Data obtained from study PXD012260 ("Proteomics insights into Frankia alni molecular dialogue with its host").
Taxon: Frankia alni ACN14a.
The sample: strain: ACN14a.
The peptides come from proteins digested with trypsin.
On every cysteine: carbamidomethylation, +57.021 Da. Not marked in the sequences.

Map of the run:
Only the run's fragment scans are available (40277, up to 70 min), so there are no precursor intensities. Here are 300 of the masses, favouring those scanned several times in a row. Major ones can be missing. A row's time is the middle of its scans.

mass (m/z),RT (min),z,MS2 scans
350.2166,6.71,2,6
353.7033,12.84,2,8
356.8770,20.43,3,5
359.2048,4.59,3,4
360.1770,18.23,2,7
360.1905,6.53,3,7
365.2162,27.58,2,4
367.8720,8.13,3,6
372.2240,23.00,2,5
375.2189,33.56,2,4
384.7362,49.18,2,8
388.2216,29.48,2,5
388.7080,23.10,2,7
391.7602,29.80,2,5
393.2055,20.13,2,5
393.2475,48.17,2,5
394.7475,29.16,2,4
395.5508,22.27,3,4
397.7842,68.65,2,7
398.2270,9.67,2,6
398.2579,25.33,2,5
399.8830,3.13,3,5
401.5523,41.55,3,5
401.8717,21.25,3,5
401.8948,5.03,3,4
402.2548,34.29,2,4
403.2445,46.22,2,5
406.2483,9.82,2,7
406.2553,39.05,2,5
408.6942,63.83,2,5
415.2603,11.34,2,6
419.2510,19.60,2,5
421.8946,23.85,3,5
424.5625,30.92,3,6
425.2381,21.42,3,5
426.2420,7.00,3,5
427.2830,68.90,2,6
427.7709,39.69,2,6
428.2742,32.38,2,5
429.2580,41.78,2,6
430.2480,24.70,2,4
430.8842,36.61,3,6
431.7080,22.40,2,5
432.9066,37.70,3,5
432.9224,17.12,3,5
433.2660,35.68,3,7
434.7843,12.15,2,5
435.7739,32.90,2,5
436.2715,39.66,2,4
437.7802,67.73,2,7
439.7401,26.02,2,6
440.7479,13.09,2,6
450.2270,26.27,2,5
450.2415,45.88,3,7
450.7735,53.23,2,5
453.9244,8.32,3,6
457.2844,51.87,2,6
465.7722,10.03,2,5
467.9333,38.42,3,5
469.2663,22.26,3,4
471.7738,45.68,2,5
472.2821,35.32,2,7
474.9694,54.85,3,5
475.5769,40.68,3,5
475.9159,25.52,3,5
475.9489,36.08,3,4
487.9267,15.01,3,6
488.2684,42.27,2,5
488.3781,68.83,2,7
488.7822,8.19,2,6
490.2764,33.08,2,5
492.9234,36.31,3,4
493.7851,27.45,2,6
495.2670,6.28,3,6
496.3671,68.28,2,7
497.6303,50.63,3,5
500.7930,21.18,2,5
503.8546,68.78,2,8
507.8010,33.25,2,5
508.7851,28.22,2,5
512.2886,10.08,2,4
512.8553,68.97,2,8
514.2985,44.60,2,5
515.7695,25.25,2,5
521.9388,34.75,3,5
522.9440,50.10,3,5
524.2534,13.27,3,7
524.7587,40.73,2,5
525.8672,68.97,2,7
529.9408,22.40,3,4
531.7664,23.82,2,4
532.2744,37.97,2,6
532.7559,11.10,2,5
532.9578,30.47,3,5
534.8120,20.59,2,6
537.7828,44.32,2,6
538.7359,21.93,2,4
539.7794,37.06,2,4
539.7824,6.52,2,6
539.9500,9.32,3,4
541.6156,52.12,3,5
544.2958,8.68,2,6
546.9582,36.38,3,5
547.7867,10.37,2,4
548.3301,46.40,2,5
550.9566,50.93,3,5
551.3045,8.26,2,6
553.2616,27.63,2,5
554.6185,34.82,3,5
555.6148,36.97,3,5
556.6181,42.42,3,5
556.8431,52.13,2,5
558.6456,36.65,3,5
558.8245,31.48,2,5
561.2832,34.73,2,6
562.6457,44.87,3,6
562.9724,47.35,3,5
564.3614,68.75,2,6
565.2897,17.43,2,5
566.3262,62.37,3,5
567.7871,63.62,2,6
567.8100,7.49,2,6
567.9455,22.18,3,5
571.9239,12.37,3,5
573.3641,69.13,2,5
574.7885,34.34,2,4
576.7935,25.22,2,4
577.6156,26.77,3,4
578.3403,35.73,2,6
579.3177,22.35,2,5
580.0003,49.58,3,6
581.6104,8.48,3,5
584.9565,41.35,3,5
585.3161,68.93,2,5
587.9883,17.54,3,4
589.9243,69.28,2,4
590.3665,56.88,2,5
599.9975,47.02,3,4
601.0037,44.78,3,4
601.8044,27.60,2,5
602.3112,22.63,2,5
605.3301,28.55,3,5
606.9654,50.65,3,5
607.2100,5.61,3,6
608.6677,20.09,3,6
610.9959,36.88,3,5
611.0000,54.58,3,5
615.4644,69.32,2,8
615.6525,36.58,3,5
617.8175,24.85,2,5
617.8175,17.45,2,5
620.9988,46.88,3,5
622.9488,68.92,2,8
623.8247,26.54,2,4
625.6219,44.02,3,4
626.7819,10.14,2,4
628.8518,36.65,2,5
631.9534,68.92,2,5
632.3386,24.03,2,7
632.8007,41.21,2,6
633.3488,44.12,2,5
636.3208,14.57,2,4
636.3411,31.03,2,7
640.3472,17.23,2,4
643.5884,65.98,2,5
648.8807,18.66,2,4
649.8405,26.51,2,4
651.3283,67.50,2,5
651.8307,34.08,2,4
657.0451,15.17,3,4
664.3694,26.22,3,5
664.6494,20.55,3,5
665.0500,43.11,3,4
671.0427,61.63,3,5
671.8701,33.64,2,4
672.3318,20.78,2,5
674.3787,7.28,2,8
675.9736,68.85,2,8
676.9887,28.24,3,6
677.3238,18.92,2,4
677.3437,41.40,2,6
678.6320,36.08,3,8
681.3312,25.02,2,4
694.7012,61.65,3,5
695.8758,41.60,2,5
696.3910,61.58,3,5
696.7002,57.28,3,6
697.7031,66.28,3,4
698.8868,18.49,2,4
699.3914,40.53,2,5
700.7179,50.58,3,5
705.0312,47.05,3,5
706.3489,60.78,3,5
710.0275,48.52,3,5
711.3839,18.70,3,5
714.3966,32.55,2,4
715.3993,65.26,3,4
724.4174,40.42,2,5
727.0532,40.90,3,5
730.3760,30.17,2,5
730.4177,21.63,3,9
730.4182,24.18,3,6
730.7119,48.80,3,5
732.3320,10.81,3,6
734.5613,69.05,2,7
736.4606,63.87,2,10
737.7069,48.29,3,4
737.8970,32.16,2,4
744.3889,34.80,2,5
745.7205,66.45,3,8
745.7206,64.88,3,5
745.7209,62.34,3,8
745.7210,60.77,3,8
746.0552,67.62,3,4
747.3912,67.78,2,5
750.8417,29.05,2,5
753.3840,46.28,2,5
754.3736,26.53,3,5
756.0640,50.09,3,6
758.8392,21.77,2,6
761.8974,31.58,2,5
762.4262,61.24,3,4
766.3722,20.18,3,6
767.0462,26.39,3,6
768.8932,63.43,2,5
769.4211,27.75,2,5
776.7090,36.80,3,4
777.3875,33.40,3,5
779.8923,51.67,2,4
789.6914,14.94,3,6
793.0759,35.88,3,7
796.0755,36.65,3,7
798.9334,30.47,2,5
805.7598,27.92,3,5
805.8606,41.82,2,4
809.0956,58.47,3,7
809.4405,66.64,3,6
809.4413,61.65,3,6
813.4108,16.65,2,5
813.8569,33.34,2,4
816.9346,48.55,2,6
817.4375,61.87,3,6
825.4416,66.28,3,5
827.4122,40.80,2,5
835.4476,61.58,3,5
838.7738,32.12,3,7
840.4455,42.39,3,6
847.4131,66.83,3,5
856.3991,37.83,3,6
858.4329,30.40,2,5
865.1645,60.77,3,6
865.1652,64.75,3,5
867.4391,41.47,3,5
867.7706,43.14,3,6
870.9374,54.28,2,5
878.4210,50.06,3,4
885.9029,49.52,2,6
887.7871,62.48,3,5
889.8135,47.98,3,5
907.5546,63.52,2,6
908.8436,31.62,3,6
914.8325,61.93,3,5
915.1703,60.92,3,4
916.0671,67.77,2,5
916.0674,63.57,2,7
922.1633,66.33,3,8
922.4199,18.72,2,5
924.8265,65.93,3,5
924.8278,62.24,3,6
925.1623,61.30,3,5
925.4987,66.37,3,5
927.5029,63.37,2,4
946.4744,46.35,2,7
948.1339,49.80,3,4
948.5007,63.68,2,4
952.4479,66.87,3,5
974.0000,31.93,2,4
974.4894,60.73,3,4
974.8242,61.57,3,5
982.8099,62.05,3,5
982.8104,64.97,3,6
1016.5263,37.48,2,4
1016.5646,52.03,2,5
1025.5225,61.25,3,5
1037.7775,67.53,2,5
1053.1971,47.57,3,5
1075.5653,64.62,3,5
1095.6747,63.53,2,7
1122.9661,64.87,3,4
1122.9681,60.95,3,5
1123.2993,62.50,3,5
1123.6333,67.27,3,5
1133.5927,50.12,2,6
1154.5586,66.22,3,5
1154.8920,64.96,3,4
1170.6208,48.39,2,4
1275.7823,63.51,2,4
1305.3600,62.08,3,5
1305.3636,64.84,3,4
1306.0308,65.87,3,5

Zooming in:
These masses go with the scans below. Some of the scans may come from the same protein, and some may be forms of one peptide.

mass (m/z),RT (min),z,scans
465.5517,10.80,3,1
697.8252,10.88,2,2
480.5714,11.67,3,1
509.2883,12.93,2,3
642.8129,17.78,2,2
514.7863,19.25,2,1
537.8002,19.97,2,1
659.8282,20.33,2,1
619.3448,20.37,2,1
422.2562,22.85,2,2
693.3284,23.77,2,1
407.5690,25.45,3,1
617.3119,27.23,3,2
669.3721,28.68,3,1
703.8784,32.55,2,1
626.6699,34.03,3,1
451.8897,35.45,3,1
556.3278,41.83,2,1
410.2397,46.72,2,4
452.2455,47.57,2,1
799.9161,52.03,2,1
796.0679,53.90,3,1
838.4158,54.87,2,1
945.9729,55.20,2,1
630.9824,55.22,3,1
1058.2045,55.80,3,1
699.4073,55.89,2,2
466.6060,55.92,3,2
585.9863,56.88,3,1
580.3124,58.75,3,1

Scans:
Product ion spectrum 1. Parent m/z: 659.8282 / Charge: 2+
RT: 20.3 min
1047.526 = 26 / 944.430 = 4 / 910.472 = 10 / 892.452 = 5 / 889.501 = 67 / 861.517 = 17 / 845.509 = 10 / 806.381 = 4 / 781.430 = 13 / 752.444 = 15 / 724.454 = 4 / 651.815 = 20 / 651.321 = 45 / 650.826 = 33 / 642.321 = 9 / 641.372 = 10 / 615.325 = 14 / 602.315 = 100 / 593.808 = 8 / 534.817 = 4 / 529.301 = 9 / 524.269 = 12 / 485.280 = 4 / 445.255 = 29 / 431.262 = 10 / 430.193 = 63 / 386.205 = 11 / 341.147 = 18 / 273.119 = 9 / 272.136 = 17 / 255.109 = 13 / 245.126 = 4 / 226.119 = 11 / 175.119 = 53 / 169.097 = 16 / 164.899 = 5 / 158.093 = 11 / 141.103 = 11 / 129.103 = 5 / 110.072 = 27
Possible identities: {"DRHESATFLSR": "firm"}
From: VOC domain-containing protein (FRAAL2068, Q0RP18)
Fragment matches: y1 175.119 | y7 781.430 | y8 910.472 | y9 1047.526 | y9++ 524.269 | y10++ 602.315 | b2 272.136 | b8 944.430 | y1-NH3 158.093 | y2-NH3 245.126 | y8-H2O 892.452 | y10-NH3++ 593.808 | b2-NH3 255.109 | p-H2O++ 650.826 | p-NH3++ 651.321 | immonium H 110.072

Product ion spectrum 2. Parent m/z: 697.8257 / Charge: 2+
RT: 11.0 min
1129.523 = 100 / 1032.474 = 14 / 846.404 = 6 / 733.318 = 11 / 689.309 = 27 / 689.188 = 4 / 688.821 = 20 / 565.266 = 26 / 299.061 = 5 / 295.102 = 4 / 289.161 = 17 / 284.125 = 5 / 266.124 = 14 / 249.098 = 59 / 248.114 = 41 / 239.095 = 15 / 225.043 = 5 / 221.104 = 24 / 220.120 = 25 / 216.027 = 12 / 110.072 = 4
Possible identities: {"QHPGEINTNDGGR": "good"}
From: VOC domain-containing protein (FRAAL2068, Q0RP18)
Fragment matches: y3 289.161 | y7 733.318 | y8 846.404 | y10 1032.474 | y11 1129.523 | y11++ 565.266 | b2 266.124 | b2-H2O 248.114 | b2-NH3 249.098 | p-H2O++ 688.821 | p-NH3++ 689.309 | int(PGE) 284.125 | immonium H 110.072

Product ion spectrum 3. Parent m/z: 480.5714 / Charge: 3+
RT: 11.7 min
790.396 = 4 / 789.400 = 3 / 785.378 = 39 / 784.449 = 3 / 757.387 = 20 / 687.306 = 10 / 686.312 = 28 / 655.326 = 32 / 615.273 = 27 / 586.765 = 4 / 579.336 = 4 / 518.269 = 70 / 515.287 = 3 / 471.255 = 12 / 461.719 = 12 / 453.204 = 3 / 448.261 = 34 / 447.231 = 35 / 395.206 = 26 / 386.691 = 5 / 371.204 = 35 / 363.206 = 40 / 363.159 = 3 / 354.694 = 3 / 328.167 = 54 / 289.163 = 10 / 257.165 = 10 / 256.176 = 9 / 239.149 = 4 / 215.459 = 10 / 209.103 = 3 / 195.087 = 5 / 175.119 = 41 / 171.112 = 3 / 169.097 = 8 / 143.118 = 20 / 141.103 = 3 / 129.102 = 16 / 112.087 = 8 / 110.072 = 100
Possible identities: not identified

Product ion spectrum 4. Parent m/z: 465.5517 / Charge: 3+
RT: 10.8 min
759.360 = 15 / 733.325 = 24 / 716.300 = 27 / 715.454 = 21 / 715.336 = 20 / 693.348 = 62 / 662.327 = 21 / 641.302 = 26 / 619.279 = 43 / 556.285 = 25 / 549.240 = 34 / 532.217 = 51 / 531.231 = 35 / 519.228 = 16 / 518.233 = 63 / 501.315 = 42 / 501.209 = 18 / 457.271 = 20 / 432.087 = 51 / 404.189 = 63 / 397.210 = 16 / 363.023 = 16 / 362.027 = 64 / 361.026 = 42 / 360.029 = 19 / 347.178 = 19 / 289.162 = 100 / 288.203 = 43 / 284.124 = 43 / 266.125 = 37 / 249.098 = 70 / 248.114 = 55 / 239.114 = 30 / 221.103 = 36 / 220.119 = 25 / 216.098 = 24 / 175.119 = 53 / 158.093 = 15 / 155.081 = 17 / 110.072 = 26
The same neutral mass as scan 2, at another charge and at about the same time. Shared peaks include that scan's b2, y3 and y7.
Possible identities: {"QHPGEINTNDGGR": "firm"}
From: VOC domain-containing protein (FRAAL2068, Q0RP18)
Fragment matches: y1 175.119 | y3 289.162 | y4 404.189 | y5 518.233 | y6 619.279 | y7 733.325 | b2 266.125 | b5 549.240 | b6 662.327 | y1-NH3 158.093 | y5-NH3 501.209 | y7-NH3 716.300 | b2-H2O 248.114 | b2-NH3 249.098 | b5-H2O 531.231 | b5-NH3 532.217 | int(PG) 155.081 | int(NT) 216.098 | int(PGE) 284.124 | int(PGEI) 397.210 | immonium H 110.072

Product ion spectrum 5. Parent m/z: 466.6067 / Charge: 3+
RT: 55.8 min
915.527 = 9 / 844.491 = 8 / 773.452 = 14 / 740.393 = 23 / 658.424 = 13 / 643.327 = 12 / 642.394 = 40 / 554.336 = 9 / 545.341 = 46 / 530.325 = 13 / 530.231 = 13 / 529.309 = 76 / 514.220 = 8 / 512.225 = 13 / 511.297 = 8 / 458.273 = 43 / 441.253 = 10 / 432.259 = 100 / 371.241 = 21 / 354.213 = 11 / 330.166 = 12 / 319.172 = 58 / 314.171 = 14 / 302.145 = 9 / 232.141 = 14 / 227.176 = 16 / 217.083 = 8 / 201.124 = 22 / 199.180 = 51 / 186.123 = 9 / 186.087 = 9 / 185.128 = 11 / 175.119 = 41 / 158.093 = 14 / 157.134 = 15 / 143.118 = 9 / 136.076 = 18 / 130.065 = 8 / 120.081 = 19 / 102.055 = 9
Possible identities: {"LIGAGAAADLLLSGR": "firm"}
From: Acyl-CoA hydratase (FRAAL0884, Q0RSB3)
Fragment matches: y1 175.119 | y2 232.141 | y3 319.172 | y4 432.259 | y5 545.341 | y6 658.424 | y7 773.452 | y8 844.491 | y9 915.527 | b2 227.176 | b7 554.336 | b9 740.393 | y1-NH3 158.093 | y3-NH3 302.145 | a2 199.180 | int(GAG) 186.087
Another precursor seems to contribute: ISELEAILASPVR/3 at m/z 466.61, with b2 201.124 | b3 330.166 | y3 371.241 | y4 458.273 | y5 529.309 | y6 642.394 | b6 643.327

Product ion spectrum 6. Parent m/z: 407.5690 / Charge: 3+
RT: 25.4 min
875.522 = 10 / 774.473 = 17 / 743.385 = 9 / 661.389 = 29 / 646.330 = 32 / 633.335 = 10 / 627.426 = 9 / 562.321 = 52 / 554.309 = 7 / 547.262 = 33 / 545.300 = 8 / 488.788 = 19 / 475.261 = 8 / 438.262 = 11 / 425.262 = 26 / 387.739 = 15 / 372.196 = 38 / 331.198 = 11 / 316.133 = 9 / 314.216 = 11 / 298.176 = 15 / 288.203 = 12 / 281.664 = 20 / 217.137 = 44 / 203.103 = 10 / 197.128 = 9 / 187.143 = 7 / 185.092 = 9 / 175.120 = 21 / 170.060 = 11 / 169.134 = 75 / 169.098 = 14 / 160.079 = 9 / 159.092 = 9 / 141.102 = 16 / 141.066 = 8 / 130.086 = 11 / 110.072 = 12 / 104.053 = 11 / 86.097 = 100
Possible identities: {"IMTTLVHHLR": "firm"}
From: 3-ketoacyl-CoA thiolase (Thiolase I, acetyl-CoA transferase), in complex with FadB (fadA, Q0REJ4)
Fragment matches: y1 175.120 | y2 288.203 | y3 425.262 | y4 562.321 | y4++ 281.664 | y5 661.389 | y5++ 331.198 | y6 774.473 | y6++ 387.739 | y7 875.522 | y7++ 438.262 | y8++ 488.788 | y9++ 554.309 | a2 217.137 | int(TT-H2O) 185.092 | int(TT) 203.103 | immonium L/I 86.097 | immonium M 104.053 | immonium H 110.072

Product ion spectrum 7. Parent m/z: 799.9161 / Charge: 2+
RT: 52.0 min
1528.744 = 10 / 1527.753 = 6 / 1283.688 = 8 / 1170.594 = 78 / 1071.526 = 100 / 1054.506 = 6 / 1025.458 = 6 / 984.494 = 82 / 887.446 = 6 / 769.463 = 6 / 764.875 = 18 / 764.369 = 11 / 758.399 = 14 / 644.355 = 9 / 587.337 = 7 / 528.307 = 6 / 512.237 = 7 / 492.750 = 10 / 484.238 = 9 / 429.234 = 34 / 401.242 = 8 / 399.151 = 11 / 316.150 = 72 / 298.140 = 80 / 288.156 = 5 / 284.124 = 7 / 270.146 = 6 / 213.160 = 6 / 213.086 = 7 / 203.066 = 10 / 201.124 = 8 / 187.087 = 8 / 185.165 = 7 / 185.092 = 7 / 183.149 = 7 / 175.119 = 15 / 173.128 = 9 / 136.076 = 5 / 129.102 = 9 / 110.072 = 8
Possible identities: {"DSLIVSPENGPAMIR": "firm"}
From: Acyl-CoA hydratase (FRAAL0884, Q0RSB3)
Fragment matches: y1 175.119 | y5 587.337 | y6 644.355 | y7 758.399 | y8 887.446 | y9 984.494 | y9++ 492.750 | y10 1071.526 | y11 1170.594 | y12 1283.688 | b2 203.066 | b3 316.150 | b4 429.234 | b5 528.307 | y9-NH3++ 484.238 | y10-NH3 1054.506 | b3-H2O 298.140 | a3 288.156 | a4 401.242 | int(SL-CO) 173.128 | int(SP) 185.092 | int(IV-CO) 185.165 | int(SL) 201.124 | int(IV) 213.160

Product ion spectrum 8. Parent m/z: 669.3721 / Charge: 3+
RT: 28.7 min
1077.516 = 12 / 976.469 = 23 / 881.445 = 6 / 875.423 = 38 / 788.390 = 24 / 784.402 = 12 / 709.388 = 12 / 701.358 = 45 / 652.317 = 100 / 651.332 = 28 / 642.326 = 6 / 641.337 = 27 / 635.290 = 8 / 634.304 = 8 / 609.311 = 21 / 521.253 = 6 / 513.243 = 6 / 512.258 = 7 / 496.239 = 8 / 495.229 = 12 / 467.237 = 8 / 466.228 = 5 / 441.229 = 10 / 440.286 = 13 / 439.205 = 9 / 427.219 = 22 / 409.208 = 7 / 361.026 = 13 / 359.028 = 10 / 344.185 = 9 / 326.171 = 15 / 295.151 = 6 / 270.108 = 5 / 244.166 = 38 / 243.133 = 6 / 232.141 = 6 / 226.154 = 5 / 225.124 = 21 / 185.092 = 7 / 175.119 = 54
Possible identities: {"KQVEASVAENLKPGDPVPK": "tentative"}
From: DUF2993 domain-containing protein (FRAAL1579, Q0RQE1), if the peptide is right
Fragment matches: y2 244.166 | y4 440.286 | y7 709.388 | y2-H2O 226.154

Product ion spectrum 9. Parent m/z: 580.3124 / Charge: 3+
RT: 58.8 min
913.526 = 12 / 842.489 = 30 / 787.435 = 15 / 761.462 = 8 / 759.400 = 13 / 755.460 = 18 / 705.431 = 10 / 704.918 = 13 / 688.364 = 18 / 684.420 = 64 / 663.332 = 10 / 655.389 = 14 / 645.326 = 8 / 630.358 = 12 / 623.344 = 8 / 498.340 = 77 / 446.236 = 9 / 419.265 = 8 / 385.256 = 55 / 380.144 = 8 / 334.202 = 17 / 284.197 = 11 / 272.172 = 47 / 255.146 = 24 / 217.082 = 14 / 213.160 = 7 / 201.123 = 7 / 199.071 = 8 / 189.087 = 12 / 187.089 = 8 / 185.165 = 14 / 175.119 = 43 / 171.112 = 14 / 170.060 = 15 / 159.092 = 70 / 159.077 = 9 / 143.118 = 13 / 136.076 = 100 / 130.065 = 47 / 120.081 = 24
Possible identities: {"LGLYSEYASAWLLPR": "firm"}
From: Acyl-CoA hydratase (FRAAL0884, Q0RSB3)
Fragment matches: y1 175.119 | y2 272.172 | y3 385.256 | y4 498.340 | y5 684.420 | y6 755.460 | y7 842.489 | y8 913.526 | b2 171.112 | b3 284.197 | b6 663.332 | y2-NH3 255.146 | y5-NH3++ 334.202 | b6-H2O 645.326 | a2 143.118 | int(AS) 159.077 | int(SE-CO) 189.087 | int(SE-H2O) 199.071 | int(SE) 217.082 | int(YSE) 380.144 | immonium Y 136.076 | immonium W 159.092

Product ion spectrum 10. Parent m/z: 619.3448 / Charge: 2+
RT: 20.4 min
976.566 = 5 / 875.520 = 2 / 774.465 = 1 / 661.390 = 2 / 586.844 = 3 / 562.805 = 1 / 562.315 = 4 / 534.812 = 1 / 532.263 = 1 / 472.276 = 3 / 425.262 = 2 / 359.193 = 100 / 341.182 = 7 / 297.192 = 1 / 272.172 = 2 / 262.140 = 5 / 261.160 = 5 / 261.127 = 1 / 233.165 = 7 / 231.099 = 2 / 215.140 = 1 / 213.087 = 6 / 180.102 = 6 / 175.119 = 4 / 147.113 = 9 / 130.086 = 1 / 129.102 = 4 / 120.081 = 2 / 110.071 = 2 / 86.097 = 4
Possible identities: {"IM[Oxidation]TTLVHHLR picked at isotope +1": "good"}
From: 3-ketoacyl-CoA thiolase (Thiolase I, acetyl-CoA transferase), in complex with FadB (fadA, Q0REJ4)
Fragment matches: y1 175.119 | y3 425.262 | y4 562.315 | y5 661.390 | y6 774.465 | y7 875.520 | y8 976.566 | b2 261.127 | p-CH4SO++ 586.844 | immonium L/I 86.097 | immonium H 110.071

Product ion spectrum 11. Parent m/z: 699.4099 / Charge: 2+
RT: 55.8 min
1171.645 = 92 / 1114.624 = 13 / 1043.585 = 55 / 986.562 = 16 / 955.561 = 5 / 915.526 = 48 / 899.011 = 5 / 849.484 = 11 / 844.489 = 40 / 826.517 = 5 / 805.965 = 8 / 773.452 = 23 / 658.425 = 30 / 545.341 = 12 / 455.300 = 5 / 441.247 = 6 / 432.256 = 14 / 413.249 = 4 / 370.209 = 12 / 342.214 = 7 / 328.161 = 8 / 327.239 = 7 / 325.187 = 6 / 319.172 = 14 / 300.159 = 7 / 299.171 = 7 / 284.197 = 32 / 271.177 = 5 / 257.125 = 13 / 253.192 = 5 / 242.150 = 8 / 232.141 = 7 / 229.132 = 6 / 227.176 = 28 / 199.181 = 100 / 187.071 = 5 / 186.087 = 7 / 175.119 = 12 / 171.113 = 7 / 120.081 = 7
Same neutral mass as scan 5, at another charge and at about the same time. Recurring here: that scan's y2, y3, y4, y5, y6, y7, y8 and y9.
Possible identities: {"LIGAGAAADLLLSGR": "firm"}
From: Acyl-CoA hydratase (FRAAL0884, Q0RSB3)
Fragment matches: y1 175.119 | y2 232.141 | y3 319.172 | y4 432.256 | y5 545.341 | y6 658.425 | y7 773.452 | y8 844.489 | y9 915.526 | y10 986.562 | y11 1043.585 | y12 1114.624 | y13 1171.645 | b2 227.176 | b3 284.197 | a2 199.181 | int(IG) 171.113 | int(GAG) 186.087 | int(AD) 187.071 | int(IGA) 242.150 | int(GAGA) 257.125 | int(IGAG) 299.171

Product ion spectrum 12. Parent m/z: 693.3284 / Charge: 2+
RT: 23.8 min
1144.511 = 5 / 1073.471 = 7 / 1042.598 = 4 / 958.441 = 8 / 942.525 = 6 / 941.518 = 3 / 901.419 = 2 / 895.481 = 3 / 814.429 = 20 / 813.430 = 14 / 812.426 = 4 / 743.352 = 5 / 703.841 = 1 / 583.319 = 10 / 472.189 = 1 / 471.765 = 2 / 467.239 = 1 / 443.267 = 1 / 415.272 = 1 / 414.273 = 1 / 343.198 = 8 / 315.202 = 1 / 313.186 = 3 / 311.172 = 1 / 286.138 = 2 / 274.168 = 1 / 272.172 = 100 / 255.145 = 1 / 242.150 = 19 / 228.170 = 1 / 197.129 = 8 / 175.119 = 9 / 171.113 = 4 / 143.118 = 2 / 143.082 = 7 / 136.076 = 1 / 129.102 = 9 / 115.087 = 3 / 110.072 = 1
Possible identities: {"AAVADGSACPVDPR": "firm"}
From: Tetratrico peptide repeat group 5 domain-containing protein (FRAAL0740, Q0RSP7)
Fragment matches: y1 175.119 | y2 272.172 | y5 583.319 | y6 743.352 | y8 901.419 | y9 958.441 | y10 1073.471 | y11 1144.511 | b2 143.082 | b3 242.150 | b4 313.186 | y2-NH3 255.145 | a2 115.087 | int(AV-CO) 143.118 | int(AV) 171.113 | int(PV) 197.129 | int(VAD) 286.138 | int(CPVD) 472.189

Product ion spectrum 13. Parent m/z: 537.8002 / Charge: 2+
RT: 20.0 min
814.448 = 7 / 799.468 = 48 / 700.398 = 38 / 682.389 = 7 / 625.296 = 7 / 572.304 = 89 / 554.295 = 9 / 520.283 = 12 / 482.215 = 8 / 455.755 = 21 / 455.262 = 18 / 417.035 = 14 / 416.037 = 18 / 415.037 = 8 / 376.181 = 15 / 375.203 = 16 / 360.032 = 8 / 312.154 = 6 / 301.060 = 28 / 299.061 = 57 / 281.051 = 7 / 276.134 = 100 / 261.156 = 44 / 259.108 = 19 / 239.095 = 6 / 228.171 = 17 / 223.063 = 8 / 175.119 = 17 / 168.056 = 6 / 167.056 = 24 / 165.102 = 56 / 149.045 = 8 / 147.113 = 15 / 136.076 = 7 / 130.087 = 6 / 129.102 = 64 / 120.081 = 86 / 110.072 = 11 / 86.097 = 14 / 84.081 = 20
Possible identities: {"FQVKPVDGGK": "firm"}
From: DUF2993 domain-containing protein (FRAAL1579, Q0RQE1)
Fragment matches: y1 147.113 | y3 261.156 | y4 376.181 | y6 572.304 | y7 700.398 | y8 799.468 | b2 276.134 | b3 375.203 | b7 814.448 | y1-H2O 129.102 | y1-NH3 130.087 | y6-H2O 554.295 | y9-H2O++ 455.262 | y9-NH3++ 455.755 | b2-NH3 259.108 | b6-NH3 682.389 | int(VK) 228.171 | int(PVD) 312.154 | immonium K-NH3 84.081 | immonium F 120.081

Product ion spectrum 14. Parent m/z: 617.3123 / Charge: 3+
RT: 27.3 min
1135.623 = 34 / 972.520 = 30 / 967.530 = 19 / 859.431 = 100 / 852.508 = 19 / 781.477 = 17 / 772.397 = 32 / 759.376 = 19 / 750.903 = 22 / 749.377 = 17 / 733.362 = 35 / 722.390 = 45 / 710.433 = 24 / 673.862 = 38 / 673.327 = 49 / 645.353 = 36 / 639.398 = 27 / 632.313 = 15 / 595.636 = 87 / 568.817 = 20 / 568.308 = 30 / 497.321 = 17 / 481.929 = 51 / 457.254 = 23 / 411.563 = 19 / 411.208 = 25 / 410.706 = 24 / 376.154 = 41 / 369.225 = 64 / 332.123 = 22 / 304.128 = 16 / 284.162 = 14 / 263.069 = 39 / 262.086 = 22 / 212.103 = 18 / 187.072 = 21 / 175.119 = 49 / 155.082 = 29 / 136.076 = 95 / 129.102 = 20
Possible identities: {"EGYGPGGPPADAAAAAKPPR": "firm"}
From: DUF2993 domain-containing protein (FRAAL1579, Q0RQE1)
Fragment matches: y1 175.119 | y3 369.225 | y4 497.321 | y6 639.398 | y7 710.433 | y8 781.477 | y9 852.508 | y10 967.530 | y12 1135.623 | y14++ 645.353 | y15++ 673.862 | y16++ 722.390 | y17++ 750.903 | b2 187.072 | b3-H2O 332.123 | int(GP) 155.082 | int(GPG) 212.103 | immonium Y 136.076

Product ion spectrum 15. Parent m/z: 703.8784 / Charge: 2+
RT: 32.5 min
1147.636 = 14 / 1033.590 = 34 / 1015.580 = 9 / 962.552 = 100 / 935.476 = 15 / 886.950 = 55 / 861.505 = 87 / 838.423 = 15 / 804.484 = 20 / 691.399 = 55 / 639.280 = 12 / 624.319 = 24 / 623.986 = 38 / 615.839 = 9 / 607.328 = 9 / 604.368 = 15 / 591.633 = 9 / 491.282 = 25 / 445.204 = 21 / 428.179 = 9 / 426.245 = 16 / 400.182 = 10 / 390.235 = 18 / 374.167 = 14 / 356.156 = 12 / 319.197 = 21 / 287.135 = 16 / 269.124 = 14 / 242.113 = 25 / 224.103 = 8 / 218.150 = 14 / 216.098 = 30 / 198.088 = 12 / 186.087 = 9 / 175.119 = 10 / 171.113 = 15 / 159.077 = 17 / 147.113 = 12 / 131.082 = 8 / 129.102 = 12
Possible identities: {"ASTNATGLSLTATAK": "firm"}
From: DUF2993 domain-containing protein (FRAAL1579, Q0RQE1)
Fragment matches: y1 147.113 | y2 218.150 | y3 319.197 | y4 390.235 | y5 491.282 | y6 604.368 | y7 691.399 | y8 804.484 | y9 861.505 | y10 962.552 | y11 1033.590 | y12 1147.636 | b2 159.077 | b4 374.167 | b5 445.204 | y1-H2O 129.102 | y11-H2O 1015.580 | y13-H2O++ 615.839 | b3-H2O 242.113 | b4-H2O 356.156 | b5-NH3 428.179 | a2 131.082 | int(GL) 171.113 | int(NA) 186.087 | int(TN-H2O) 198.088 | int(TN) 216.098 | int(TNA-H2O) 269.124 | int(TNA) 287.135

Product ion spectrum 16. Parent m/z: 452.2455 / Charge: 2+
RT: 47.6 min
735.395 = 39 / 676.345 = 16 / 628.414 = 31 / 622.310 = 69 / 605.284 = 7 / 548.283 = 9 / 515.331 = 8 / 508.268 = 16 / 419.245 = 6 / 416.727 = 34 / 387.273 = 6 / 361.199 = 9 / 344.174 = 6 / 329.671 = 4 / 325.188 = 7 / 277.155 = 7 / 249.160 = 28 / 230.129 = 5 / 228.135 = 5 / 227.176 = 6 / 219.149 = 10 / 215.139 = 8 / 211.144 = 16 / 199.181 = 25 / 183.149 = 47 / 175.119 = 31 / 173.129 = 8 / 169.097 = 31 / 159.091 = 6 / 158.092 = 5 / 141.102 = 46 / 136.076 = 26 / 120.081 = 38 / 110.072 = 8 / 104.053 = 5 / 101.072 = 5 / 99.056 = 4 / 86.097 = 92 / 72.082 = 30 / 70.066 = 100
Possible identities: {"APQFRER": "fair"}
From: Acyl-CoA hydratase (FRAAL0884, Q0RSB3), if the peptide is right
Fragment matches: y1 175.119 | y5 735.395 | y6++ 416.727 | b2 169.097 | y1-NH3 158.092 | a2 141.102 | immonium P 70.066 | immonium Q 101.072 | immonium F 120.081

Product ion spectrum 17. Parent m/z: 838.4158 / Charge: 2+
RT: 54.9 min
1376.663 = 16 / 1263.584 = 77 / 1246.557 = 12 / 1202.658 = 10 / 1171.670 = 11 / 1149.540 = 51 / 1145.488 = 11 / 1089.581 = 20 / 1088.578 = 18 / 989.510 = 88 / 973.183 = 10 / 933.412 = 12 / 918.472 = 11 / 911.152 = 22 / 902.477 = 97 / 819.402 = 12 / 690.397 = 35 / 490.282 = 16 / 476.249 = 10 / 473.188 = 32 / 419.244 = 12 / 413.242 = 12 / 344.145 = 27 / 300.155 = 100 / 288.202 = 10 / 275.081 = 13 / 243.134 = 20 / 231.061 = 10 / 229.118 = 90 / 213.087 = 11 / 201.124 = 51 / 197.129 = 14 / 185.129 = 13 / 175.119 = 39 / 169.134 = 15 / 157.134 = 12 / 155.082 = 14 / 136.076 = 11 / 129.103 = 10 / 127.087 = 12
Possible identities: {"DLALNCSPDSLAMIR": "good"}
From: Acyl-CoA hydratase (FRAAL0884, Q0RSB3)
Fragment matches: y1 175.119 | y2 288.202 | y3 419.244 | y4 490.282 | y6 690.397 | y8 902.477 | y9 989.510 | y10 1149.540 | y11 1263.584 | y12 1376.663 | b2 229.118 | b3 300.155 | b4 413.242 | y11-NH3 1246.557 | a2 201.124 | int(LA-CO) 157.134 | int(LA) 185.129 | int(PD) 213.087 | int(NC) 275.081

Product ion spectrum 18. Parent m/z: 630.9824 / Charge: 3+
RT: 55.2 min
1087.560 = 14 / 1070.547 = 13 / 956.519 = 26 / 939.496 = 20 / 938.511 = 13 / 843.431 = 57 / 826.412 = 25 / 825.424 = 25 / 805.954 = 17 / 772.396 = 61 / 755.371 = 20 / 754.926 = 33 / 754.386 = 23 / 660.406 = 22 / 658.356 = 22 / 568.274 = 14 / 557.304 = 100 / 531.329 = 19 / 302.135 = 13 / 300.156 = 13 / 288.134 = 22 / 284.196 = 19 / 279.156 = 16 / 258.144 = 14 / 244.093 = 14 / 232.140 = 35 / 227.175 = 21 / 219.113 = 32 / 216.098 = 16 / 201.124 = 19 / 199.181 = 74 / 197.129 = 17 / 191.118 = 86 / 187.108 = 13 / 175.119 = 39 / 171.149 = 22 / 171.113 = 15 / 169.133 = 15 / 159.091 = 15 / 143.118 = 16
Possible identities: {"AFSAGADLAMLANTPVEGR": "firm"}
From: Acyl-CoA hydratase (FRAAL0884, Q0RSB3)
Fragment matches: y1 175.119 | y2 232.140 | y5 557.304 | y5++ 279.156 | y6 658.356 | y7 772.396 | y8 843.431 | y9 956.519 | y10 1087.560 | b2 219.113 | y7-H2O 754.386 | y7-NH3 755.371 | y8-H2O 825.424 | y8-NH3 826.412 | y9-H2O 938.511 | y9-NH3 939.496 | b3-H2O 288.134 | a2 191.118 | int(PV-CO) 169.133 | int(PV) 197.129 | int(NT) 216.098 | int(GAD) 244.093 | int(ADL) 300.156

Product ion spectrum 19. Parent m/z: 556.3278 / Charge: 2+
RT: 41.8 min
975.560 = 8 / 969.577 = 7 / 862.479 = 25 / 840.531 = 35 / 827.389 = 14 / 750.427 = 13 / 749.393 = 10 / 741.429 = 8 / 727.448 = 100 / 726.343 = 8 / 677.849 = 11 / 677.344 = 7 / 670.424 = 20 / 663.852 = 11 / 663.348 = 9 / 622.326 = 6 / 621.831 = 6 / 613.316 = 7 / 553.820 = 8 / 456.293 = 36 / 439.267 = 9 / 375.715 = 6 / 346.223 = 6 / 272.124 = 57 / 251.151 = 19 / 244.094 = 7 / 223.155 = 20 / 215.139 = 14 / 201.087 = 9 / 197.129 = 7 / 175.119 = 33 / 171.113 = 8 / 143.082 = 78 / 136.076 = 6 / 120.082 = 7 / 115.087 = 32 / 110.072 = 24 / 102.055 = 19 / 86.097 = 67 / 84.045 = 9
Possible identities: {"AAELGLTPIAR": "firm"}
From: 3-ketoacyl-CoA thiolase (Thiolase I, acetyl-CoA transferase), in complex with FadB (fadA, Q0REJ4)
Fragment matches: y1 175.119 | y4 456.293 | y6 670.424 | y7 727.448 | y8 840.531 | y9 969.577 | b2 143.082 | b3 272.124 | y4-NH3 439.267 | a2 115.087 | int(LG) 171.113 | int(LT-H2O) 197.129 | int(AE) 201.087 | int(LT) 215.139 | immonium E-H2O 84.045 | immonium L/I 86.097 | immonium E 102.055

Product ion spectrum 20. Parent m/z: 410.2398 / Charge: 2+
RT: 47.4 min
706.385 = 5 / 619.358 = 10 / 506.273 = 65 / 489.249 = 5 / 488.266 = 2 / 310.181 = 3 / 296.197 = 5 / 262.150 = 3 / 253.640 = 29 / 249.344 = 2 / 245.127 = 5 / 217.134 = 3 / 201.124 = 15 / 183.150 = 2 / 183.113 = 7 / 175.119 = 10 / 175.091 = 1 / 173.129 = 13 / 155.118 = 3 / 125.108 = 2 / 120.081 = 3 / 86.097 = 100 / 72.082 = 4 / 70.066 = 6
Possible identities: {"LSLPFSR": "firm"}
From: Acyl-CoA hydratase (FRAAL0884, Q0RSB3)
Fragment matches: y1 175.119 | y2 262.150 | y4 506.273 | y4++ 253.640 | y5 619.358 | y5++ 310.181 | y6 706.385 | b2 201.124 | y2-NH3 245.127 | y4-H2O 488.266 | y4-NH3 489.249 | b2-H2O 183.113 | b3-H2O 296.197 | a2 173.129 | immonium P 70.066 | immonium L/I 86.097 | immonium F 120.081

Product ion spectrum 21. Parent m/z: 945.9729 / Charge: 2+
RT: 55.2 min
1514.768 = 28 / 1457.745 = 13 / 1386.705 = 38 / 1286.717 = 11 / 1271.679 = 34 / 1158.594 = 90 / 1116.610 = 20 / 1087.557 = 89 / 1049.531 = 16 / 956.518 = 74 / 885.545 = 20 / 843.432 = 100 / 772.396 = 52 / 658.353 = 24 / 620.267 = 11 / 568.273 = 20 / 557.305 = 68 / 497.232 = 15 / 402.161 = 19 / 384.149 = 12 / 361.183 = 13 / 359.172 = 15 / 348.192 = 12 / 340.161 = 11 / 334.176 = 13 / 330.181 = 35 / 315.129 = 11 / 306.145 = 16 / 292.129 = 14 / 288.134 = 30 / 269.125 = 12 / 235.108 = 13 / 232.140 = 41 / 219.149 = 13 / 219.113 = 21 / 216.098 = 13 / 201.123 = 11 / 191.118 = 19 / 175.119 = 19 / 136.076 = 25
The same neutral mass as scan 18, at another charge and at about the same time. The peaks in common include scan 18's y1, y2, y5, y6, y7, y8, y9 and y10.
Possible identities: {"AFSAGADLAMLANTPVEGR": "firm"}
From: Acyl-CoA hydratase (FRAAL0884, Q0RSB3)
Fragment matches: y1 175.119 | y2 232.140 | y3 361.183 | y5 557.305 | y6 658.353 | y7 772.396 | y8 843.432 | y9 956.518 | y10 1087.557 | y11 1158.594 | y12 1271.679 | y13 1386.705 | y14 1457.745 | y15 1514.768 | b2 219.113 | b3 306.145 | b7 620.267 | b3-H2O 288.134 | b4-H2O 359.172 | a2 191.118 | int(NT) 216.098 | int(FS) 235.108 | int(AGAD) 315.129

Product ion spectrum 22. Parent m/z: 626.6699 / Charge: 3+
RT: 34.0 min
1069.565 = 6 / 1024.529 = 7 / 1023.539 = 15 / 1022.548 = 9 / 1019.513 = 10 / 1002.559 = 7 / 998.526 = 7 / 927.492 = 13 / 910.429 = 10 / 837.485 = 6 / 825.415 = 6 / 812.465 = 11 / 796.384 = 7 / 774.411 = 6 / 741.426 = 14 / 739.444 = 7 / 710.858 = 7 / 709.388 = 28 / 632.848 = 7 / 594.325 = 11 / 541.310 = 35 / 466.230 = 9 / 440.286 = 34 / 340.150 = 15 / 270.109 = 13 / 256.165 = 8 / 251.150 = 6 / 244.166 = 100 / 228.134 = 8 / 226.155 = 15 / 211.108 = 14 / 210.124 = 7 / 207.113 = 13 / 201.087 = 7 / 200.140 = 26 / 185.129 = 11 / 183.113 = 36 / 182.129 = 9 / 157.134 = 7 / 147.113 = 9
Possible identities: {"QVEASVAENLKPGDPVPK": "good"}
From: DUF2993 domain-containing protein (FRAAL1579, Q0RQE1)
Fragment matches: y1 147.113 | y2 244.166 | y4 440.286 | y7 709.388 | y8 837.485 | y12++ 632.848 | b2 228.134 | y2-H2O 226.155 | y6-H2O 594.325 | b2-H2O 210.124 | b2-NH3 211.108 | b3-NH3 340.150 | b8-H2O 796.384 | b9-H2O 910.429 | b14-H2O++ 710.858 | a2 200.140 | int(EA) 201.087 | int(PGD) 270.109 | int(PGDPV) 466.230
Another precursor seems to contribute: ALAADASLPPATR/2 at m/z 627.35, with b2 185.129 | b3 256.165 | y5 541.310 | y7 741.426 | y8 812.465 | y9 927.492 | y10 998.526 | y11 1069.565

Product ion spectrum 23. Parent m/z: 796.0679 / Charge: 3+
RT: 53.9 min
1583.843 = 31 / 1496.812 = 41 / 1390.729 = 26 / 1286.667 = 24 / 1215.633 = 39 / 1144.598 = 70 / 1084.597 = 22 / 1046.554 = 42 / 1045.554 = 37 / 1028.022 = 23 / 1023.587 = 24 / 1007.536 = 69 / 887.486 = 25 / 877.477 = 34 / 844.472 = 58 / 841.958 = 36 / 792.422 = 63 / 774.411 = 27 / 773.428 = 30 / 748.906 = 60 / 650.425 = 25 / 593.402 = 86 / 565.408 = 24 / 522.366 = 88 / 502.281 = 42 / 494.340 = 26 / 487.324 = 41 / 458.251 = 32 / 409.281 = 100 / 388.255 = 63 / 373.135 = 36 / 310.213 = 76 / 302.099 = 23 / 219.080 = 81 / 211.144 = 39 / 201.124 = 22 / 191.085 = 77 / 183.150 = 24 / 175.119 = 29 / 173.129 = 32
Possible identities: {"SMIDDAAVSPLAAHYAATVPVMR": "firm"}
From: Acyl-CoA hydratase (FRAAL0884, Q0RSB3)
Fragment matches: y1 175.119 | y4 502.281 | y7 773.428 | y8 844.472 | y9 1007.536 | y10 1144.598 | y11 1215.633 | y12 1286.667 | y14 1496.812 | y14++ 748.906 | y15 1583.843 | y15++ 792.422 | y16++ 841.958 | y17++ 877.477 | y20++ 1028.022 | b2 219.080 | a2 191.085 | int(TV-CO) 173.129 | int(PL-CO) 183.150 | int(TV) 201.124 | int(PL) 211.144 | int(DDA) 302.099 | int(DDAA) 373.135

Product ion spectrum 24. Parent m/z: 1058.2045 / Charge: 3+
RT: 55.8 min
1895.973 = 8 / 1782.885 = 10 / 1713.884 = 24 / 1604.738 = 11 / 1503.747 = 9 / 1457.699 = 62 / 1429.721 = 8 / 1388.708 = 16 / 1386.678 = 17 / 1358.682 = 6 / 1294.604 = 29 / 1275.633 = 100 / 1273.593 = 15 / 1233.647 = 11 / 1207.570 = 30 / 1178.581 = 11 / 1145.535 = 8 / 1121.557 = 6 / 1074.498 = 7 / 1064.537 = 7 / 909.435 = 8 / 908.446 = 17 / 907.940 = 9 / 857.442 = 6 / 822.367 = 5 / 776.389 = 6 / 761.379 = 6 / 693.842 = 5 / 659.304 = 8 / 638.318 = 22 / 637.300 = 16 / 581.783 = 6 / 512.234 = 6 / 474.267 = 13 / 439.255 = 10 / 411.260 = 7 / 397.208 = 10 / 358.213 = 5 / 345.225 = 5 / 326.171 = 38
Possible identities: {"AAAAQDAGRFDAQIAPLDLPGGGVFTADEGIR picked at isotope +2": "good"}
From: 3-ketoacyl-CoA thiolase (Thiolase I, acetyl-CoA transferase), in complex with FadB (fadA, Q0REJ4)
Fragment matches: y3 345.225 | y4 474.267 | y7 761.379 | y8 908.446 | y10 1064.537 | y11 1121.557 | y12 1178.581 | y13 1275.633 | y13++ 638.318 | y14 1388.708 | y15 1503.747 | y17 1713.884 | y17++ 857.442 | b11 1074.498 | b12 1145.535 | b13 1273.593 | b13++ 637.300 | b14 1386.678 | b14++ 693.842 | b18 1782.885 | b19 1895.973 | a14 1358.682 | int(PLD) 326.171 | int(APLD) 397.208 | int(PLDL) 439.255

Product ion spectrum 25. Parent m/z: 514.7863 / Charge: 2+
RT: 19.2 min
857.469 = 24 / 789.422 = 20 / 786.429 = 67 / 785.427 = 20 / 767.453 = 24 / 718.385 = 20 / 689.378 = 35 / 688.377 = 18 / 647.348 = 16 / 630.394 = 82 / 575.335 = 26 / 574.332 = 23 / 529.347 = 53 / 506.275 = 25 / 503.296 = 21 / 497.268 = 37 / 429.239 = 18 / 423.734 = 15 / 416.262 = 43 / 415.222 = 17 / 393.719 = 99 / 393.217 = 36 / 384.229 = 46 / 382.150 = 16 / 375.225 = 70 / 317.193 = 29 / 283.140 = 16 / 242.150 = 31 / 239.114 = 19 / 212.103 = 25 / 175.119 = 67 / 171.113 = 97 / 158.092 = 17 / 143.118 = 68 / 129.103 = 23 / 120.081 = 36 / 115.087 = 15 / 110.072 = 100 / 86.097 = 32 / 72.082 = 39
Possible identities: {"FNHTIVAAR": "firm"}
From: VOC domain-containing protein (FRAAL2068, Q0RP18)
Fragment matches: y1 175.119 | y3 317.193 | y4 416.262 | y5 529.347 | y6 630.394 | y7 767.453 | y7++ 384.229 | y1-NH3 158.092 | y7-H2O++ 375.225 | b3-NH3 382.150 | p-NH3++ 506.275 | int(VA-CO) 143.118 | int(VA) 171.113 | int(HT) 239.114 | immonium V 72.082 | immonium L/I 86.097 | immonium H 110.072 | immonium F 120.081
Another precursor seems to contribute: AAVAAAVSSGAR/2 at m/z 515.79, with b3 242.150 | y7 647.348 | y8 718.385 | y9 789.422

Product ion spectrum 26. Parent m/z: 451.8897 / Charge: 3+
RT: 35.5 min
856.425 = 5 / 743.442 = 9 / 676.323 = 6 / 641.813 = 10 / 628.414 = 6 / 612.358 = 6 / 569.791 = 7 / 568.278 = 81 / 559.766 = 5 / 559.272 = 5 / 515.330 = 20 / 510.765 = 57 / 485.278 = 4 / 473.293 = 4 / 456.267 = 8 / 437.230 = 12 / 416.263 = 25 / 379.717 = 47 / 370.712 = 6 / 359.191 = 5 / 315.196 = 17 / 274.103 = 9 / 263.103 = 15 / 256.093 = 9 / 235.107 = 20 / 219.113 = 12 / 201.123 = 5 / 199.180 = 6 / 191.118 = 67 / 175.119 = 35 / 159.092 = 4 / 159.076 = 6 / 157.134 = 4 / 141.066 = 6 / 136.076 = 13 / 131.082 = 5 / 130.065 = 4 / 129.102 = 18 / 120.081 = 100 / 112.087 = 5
Possible identities: {"AFDFDEGVAARR": "firm"}
From: Acyl-CoA hydratase (FRAAL0884, Q0RSB3)
Fragment matches: y1 175.119 | y4 473.293 | y6++ 315.196 | y7++ 379.717 | y8++ 437.230 | y9++ 510.765 | y10++ 568.278 | y11++ 641.813 | b2 219.113 | y4-NH3 456.267 | y6-NH3 612.358 | y7-H2O++ 370.712 | y8-NH3 856.425 | y10-H2O++ 559.272 | y10-NH3++ 559.766 | a2 191.118 | int(FD-CO) 235.107 | int(FD) 263.103 | immonium R-NH3 112.087 | immonium F 120.081

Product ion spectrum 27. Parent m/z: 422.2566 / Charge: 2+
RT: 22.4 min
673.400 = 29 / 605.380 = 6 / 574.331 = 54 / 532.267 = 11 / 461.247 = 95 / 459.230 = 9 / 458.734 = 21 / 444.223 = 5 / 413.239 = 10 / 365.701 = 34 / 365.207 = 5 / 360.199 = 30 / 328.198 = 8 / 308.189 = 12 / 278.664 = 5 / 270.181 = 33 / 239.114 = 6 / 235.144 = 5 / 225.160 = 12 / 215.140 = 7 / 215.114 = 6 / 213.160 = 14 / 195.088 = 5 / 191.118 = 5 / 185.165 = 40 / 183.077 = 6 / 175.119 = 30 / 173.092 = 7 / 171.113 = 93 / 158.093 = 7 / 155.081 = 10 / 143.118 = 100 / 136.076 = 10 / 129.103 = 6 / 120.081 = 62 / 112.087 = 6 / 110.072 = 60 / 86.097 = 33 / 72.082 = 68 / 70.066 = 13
Possible identities: {"AVVITGAGR": "fair", "AVVLTGAGR": "speculative"}
The I/L forms fit the peaks equally well.
From: Acyl-CoA hydratase (FRAAL0884, Q0RSB3)
Fragment matches under the best match: y1 175.119 | y4 360.199 | y5 461.247 | y6 574.331 | y7 673.400 | b2 171.113 | b3 270.181 | y1-NH3 158.093 | y2-NH3 215.114 | y5-NH3 444.223 | y6-H2O++ 278.664 | y7-H2O++ 328.198 | a2 143.118 | int(VI-CO) 185.165 | int(VI) 213.160 | int(IT) 215.140 | immonium V 72.082 | immonium L/I 86.097 | immonium R-NH3 112.087

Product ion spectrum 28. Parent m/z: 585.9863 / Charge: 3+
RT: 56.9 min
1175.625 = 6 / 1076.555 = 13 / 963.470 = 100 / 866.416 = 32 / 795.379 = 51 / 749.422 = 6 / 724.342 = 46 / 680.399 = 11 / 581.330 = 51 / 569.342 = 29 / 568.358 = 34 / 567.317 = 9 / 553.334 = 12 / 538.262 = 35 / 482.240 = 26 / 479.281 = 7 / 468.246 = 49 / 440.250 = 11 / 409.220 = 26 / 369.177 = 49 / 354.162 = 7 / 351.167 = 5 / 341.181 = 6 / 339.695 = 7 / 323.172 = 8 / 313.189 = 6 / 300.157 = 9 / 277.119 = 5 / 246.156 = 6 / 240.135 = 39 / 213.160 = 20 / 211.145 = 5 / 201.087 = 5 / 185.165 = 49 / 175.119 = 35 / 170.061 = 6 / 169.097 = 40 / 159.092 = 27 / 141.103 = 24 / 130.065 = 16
Possible identities: {"VLPAAEVLPAAWEYAR": "firm"}
From: Acyl-CoA hydratase (FRAAL0884, Q0RSB3)
Fragment matches: y1 175.119 | y2 246.156 | y3 409.220 | y4 538.262 | y5 724.342 | y6 795.379 | y7 866.416 | y8 963.470 | y8++ 482.240 | y9 1076.555 | y10 1175.625 | b2 213.160 | b6 581.330 | b7 680.399 | y5-NH3++ 354.162 | a2 185.165 | a6 553.334 | int(PA-CO) 141.103 | int(PA) 169.097 | int(AE) 201.087 | int(LP) 211.145 | int(PAA) 240.135 | int(AEV) 300.157 | int(PAAE) 369.177 | int(PAAEV) 468.246 | immonium W 159.092

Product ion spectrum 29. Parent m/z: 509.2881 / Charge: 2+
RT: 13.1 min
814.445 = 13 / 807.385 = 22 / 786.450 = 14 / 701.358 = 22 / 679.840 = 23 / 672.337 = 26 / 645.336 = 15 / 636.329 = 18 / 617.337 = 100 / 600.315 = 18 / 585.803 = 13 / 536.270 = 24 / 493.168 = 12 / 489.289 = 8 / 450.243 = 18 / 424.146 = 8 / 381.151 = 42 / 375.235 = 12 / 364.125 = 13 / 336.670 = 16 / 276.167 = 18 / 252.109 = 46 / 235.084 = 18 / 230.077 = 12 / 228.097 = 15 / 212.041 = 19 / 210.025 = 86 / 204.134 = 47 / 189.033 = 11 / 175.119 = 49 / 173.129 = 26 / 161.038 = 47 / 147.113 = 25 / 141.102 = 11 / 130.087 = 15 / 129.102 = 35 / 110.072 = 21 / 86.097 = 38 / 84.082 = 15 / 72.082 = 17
Possible identities: {"RGGTVETLGK": "good"}
From: 3-ketoacyl-CoA thiolase (Thiolase I, acetyl-CoA transferase), in complex with FadB (fadA, Q0REJ4)
Fragment matches: y1 147.113 | y2 204.134 | b6 600.315 | b7 701.358 | b8 814.445 | y1-H2O 129.102 | y1-NH3 130.087 | a8 786.450 | immonium V 72.082 | immonium K-NH3 84.082 | immonium L/I 86.097

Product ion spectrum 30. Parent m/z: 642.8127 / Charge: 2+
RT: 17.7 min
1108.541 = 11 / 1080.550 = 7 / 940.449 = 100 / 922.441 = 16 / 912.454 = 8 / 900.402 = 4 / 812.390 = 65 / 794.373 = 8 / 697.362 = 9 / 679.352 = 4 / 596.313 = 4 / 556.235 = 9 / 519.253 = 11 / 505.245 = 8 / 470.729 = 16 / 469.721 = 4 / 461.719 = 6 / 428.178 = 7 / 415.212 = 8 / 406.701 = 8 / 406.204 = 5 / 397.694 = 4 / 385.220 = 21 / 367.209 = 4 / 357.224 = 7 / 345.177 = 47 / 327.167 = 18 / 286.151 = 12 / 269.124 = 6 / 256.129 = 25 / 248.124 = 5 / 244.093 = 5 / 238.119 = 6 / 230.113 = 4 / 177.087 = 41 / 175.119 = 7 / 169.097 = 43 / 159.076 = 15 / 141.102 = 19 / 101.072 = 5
Possible identities: {"ERVPGGTDQPASA": "firm"}
From: Acyl-CoA hydratase (FRAAL0884, Q0RSB3)
Fragment matches: y2 177.087 | y3 248.124 | y4 345.177 | y10 900.402 | b2 286.151 | b3 385.220 | b6 596.313 | b7 697.362 | b8 812.390 | b8++ 406.701 | b9 940.449 | b9++ 470.729 | b10++ 519.253 | b11 1108.541 | y2-H2O 159.076 | y3-H2O 230.113 | y4-H2O 327.167 | b2-NH3 269.124 | b3-H2O 367.209 | b7-H2O 679.352 | b8-H2O 794.373 | b8-H2O++ 397.694 | b9-H2O 922.441 | b9-H2O++ 461.719 | a3 357.224 | a9 912.454 | a11 1080.550 | int(PA-CO) 141.102 | int(PA) 169.097 | int(PAS-H2O) 238.119 | int(DQ) 244.093 | int(PAS) 256.129 | int(PGGTD) 428.178 | int(PGGTDQ) 556.235 | immonium Q 101.072

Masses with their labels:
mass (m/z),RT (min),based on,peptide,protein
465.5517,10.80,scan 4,QHPGEINTNDGGR,VOC domain-containing protein (Q0RP18)
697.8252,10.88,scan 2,QHPGEINTNDGGR,VOC domain-containing protein (Q0RP18)
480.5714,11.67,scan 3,no label,-
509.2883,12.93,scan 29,RGGTVETLGK,fadA
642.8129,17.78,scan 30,ERVPGGTDQPASA,Acyl-CoA hydratase (Q0RSB3)
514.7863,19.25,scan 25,FNHTIVAAR,VOC domain-containing protein (Q0RP18)
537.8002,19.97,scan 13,FQVKPVDGGK,DUF2993 domain-containing protein (Q0RQE1)
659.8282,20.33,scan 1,DRHESATFLSR,VOC domain-containing protein (Q0RP18)
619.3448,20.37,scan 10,IM[Oxidation]TTLVHHLR picked at isotope +1,fadA
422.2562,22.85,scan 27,AVVITGAGR (I or L uncertain),Acyl-CoA hydratase (Q0RSB3)
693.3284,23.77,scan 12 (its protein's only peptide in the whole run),AAVADGSACPVDPR,Tetratrico peptide repeat group 5 domain-containing protein (Q0RSP7) (rests on one peptide)
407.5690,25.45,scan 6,IMTTLVHHLR,fadA
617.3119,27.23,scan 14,EGYGPGGPPADAAAAAKPPR,DUF2993 domain-containing protein (Q0RQE1)
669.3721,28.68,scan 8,KQVEASVAENLKPGDPVPK (uncertain),"DUF2993 domain-containing protein (Q0RQE1), if the peptide is right"
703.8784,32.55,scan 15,ASTNATGLSLTATAK,DUF2993 domain-containing protein (Q0RQE1)
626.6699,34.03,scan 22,QVEASVAENLKPGDPVPK,DUF2993 domain-containing protein (Q0RQE1)
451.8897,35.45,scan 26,AFDFDEGVAARR,Acyl-CoA hydratase (Q0RSB3)
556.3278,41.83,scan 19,AAELGLTPIAR,fadA
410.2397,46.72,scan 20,LSLPFSR,Acyl-CoA hydratase (Q0RSB3)
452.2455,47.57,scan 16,APQFRER (uncertain),"Acyl-CoA hydratase (Q0RSB3), if the peptide is right"
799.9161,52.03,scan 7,DSLIVSPENGPAMIR,Acyl-CoA hydratase (Q0RSB3)
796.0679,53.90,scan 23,SMIDDAAVSPLAAHYAATVPVMR,Acyl-CoA hydratase (Q0RSB3)
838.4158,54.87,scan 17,DLALNCSPDSLAMIR,Acyl-CoA hydratase (Q0RSB3)
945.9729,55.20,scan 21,AFSAGADLAMLANTPVEGR,Acyl-CoA hydratase (Q0RSB3)
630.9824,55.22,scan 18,AFSAGADLAMLANTPVEGR,Acyl-CoA hydratase (Q0RSB3)
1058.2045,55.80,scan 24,AAAAQDAGRFDAQIAPLDLPGGGVFTADEGIR picked at isotope +2,fadA
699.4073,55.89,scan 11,LIGAGAAADLLLSGR,Acyl-CoA hydratase (Q0RSB3)
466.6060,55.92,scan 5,LIGAGAAADLLLSGR,Acyl-CoA hydratase (Q0RSB3)
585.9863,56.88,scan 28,VLPAAEVLPAAWEYAR,Acyl-CoA hydratase (Q0RSB3)
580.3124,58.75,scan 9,LGLYSEYASAWLLPR,Acyl-CoA hydratase (Q0RSB3)

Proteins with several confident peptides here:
- Scans 1, 2, 4 and 25: 3 peptides of VOC domain-containing protein (FRAAL2068, Q0RP18). These scans cover residues 5-24 and 92-104 of its 126 residues.
- Scans 5, 7, 9, 11, 17, 18, 20, 21, 23, 26, 27, 28 and 30: 11 peptides of Acyl-CoA hydratase (FRAAL0884, Q0RSB3). These scans cover residues 59-101, 137-173, 189-242, 247-258 and 267-279 of its 279 residues. Scan 16 may belong here too.
- Scans 6, 10, 19, 24 and 29: 4 peptides of 3-ketoacyl-CoA thiolase (Thiolase I, acetyl-CoA transferase), in complex with FadB (fadA, Q0REJ4). These scans cover residues 165-206, 241-251 and 334-343 of its 369 residues.
- Scans 13, 14, 15 and 22: 4 peptides of DUF2993 domain-containing protein (FRAAL1579, Q0RQE1). These scans cover residues 12-31, 68-85, 174-183 and 256-270 of its 277 residues. Scan 8 may belong here too.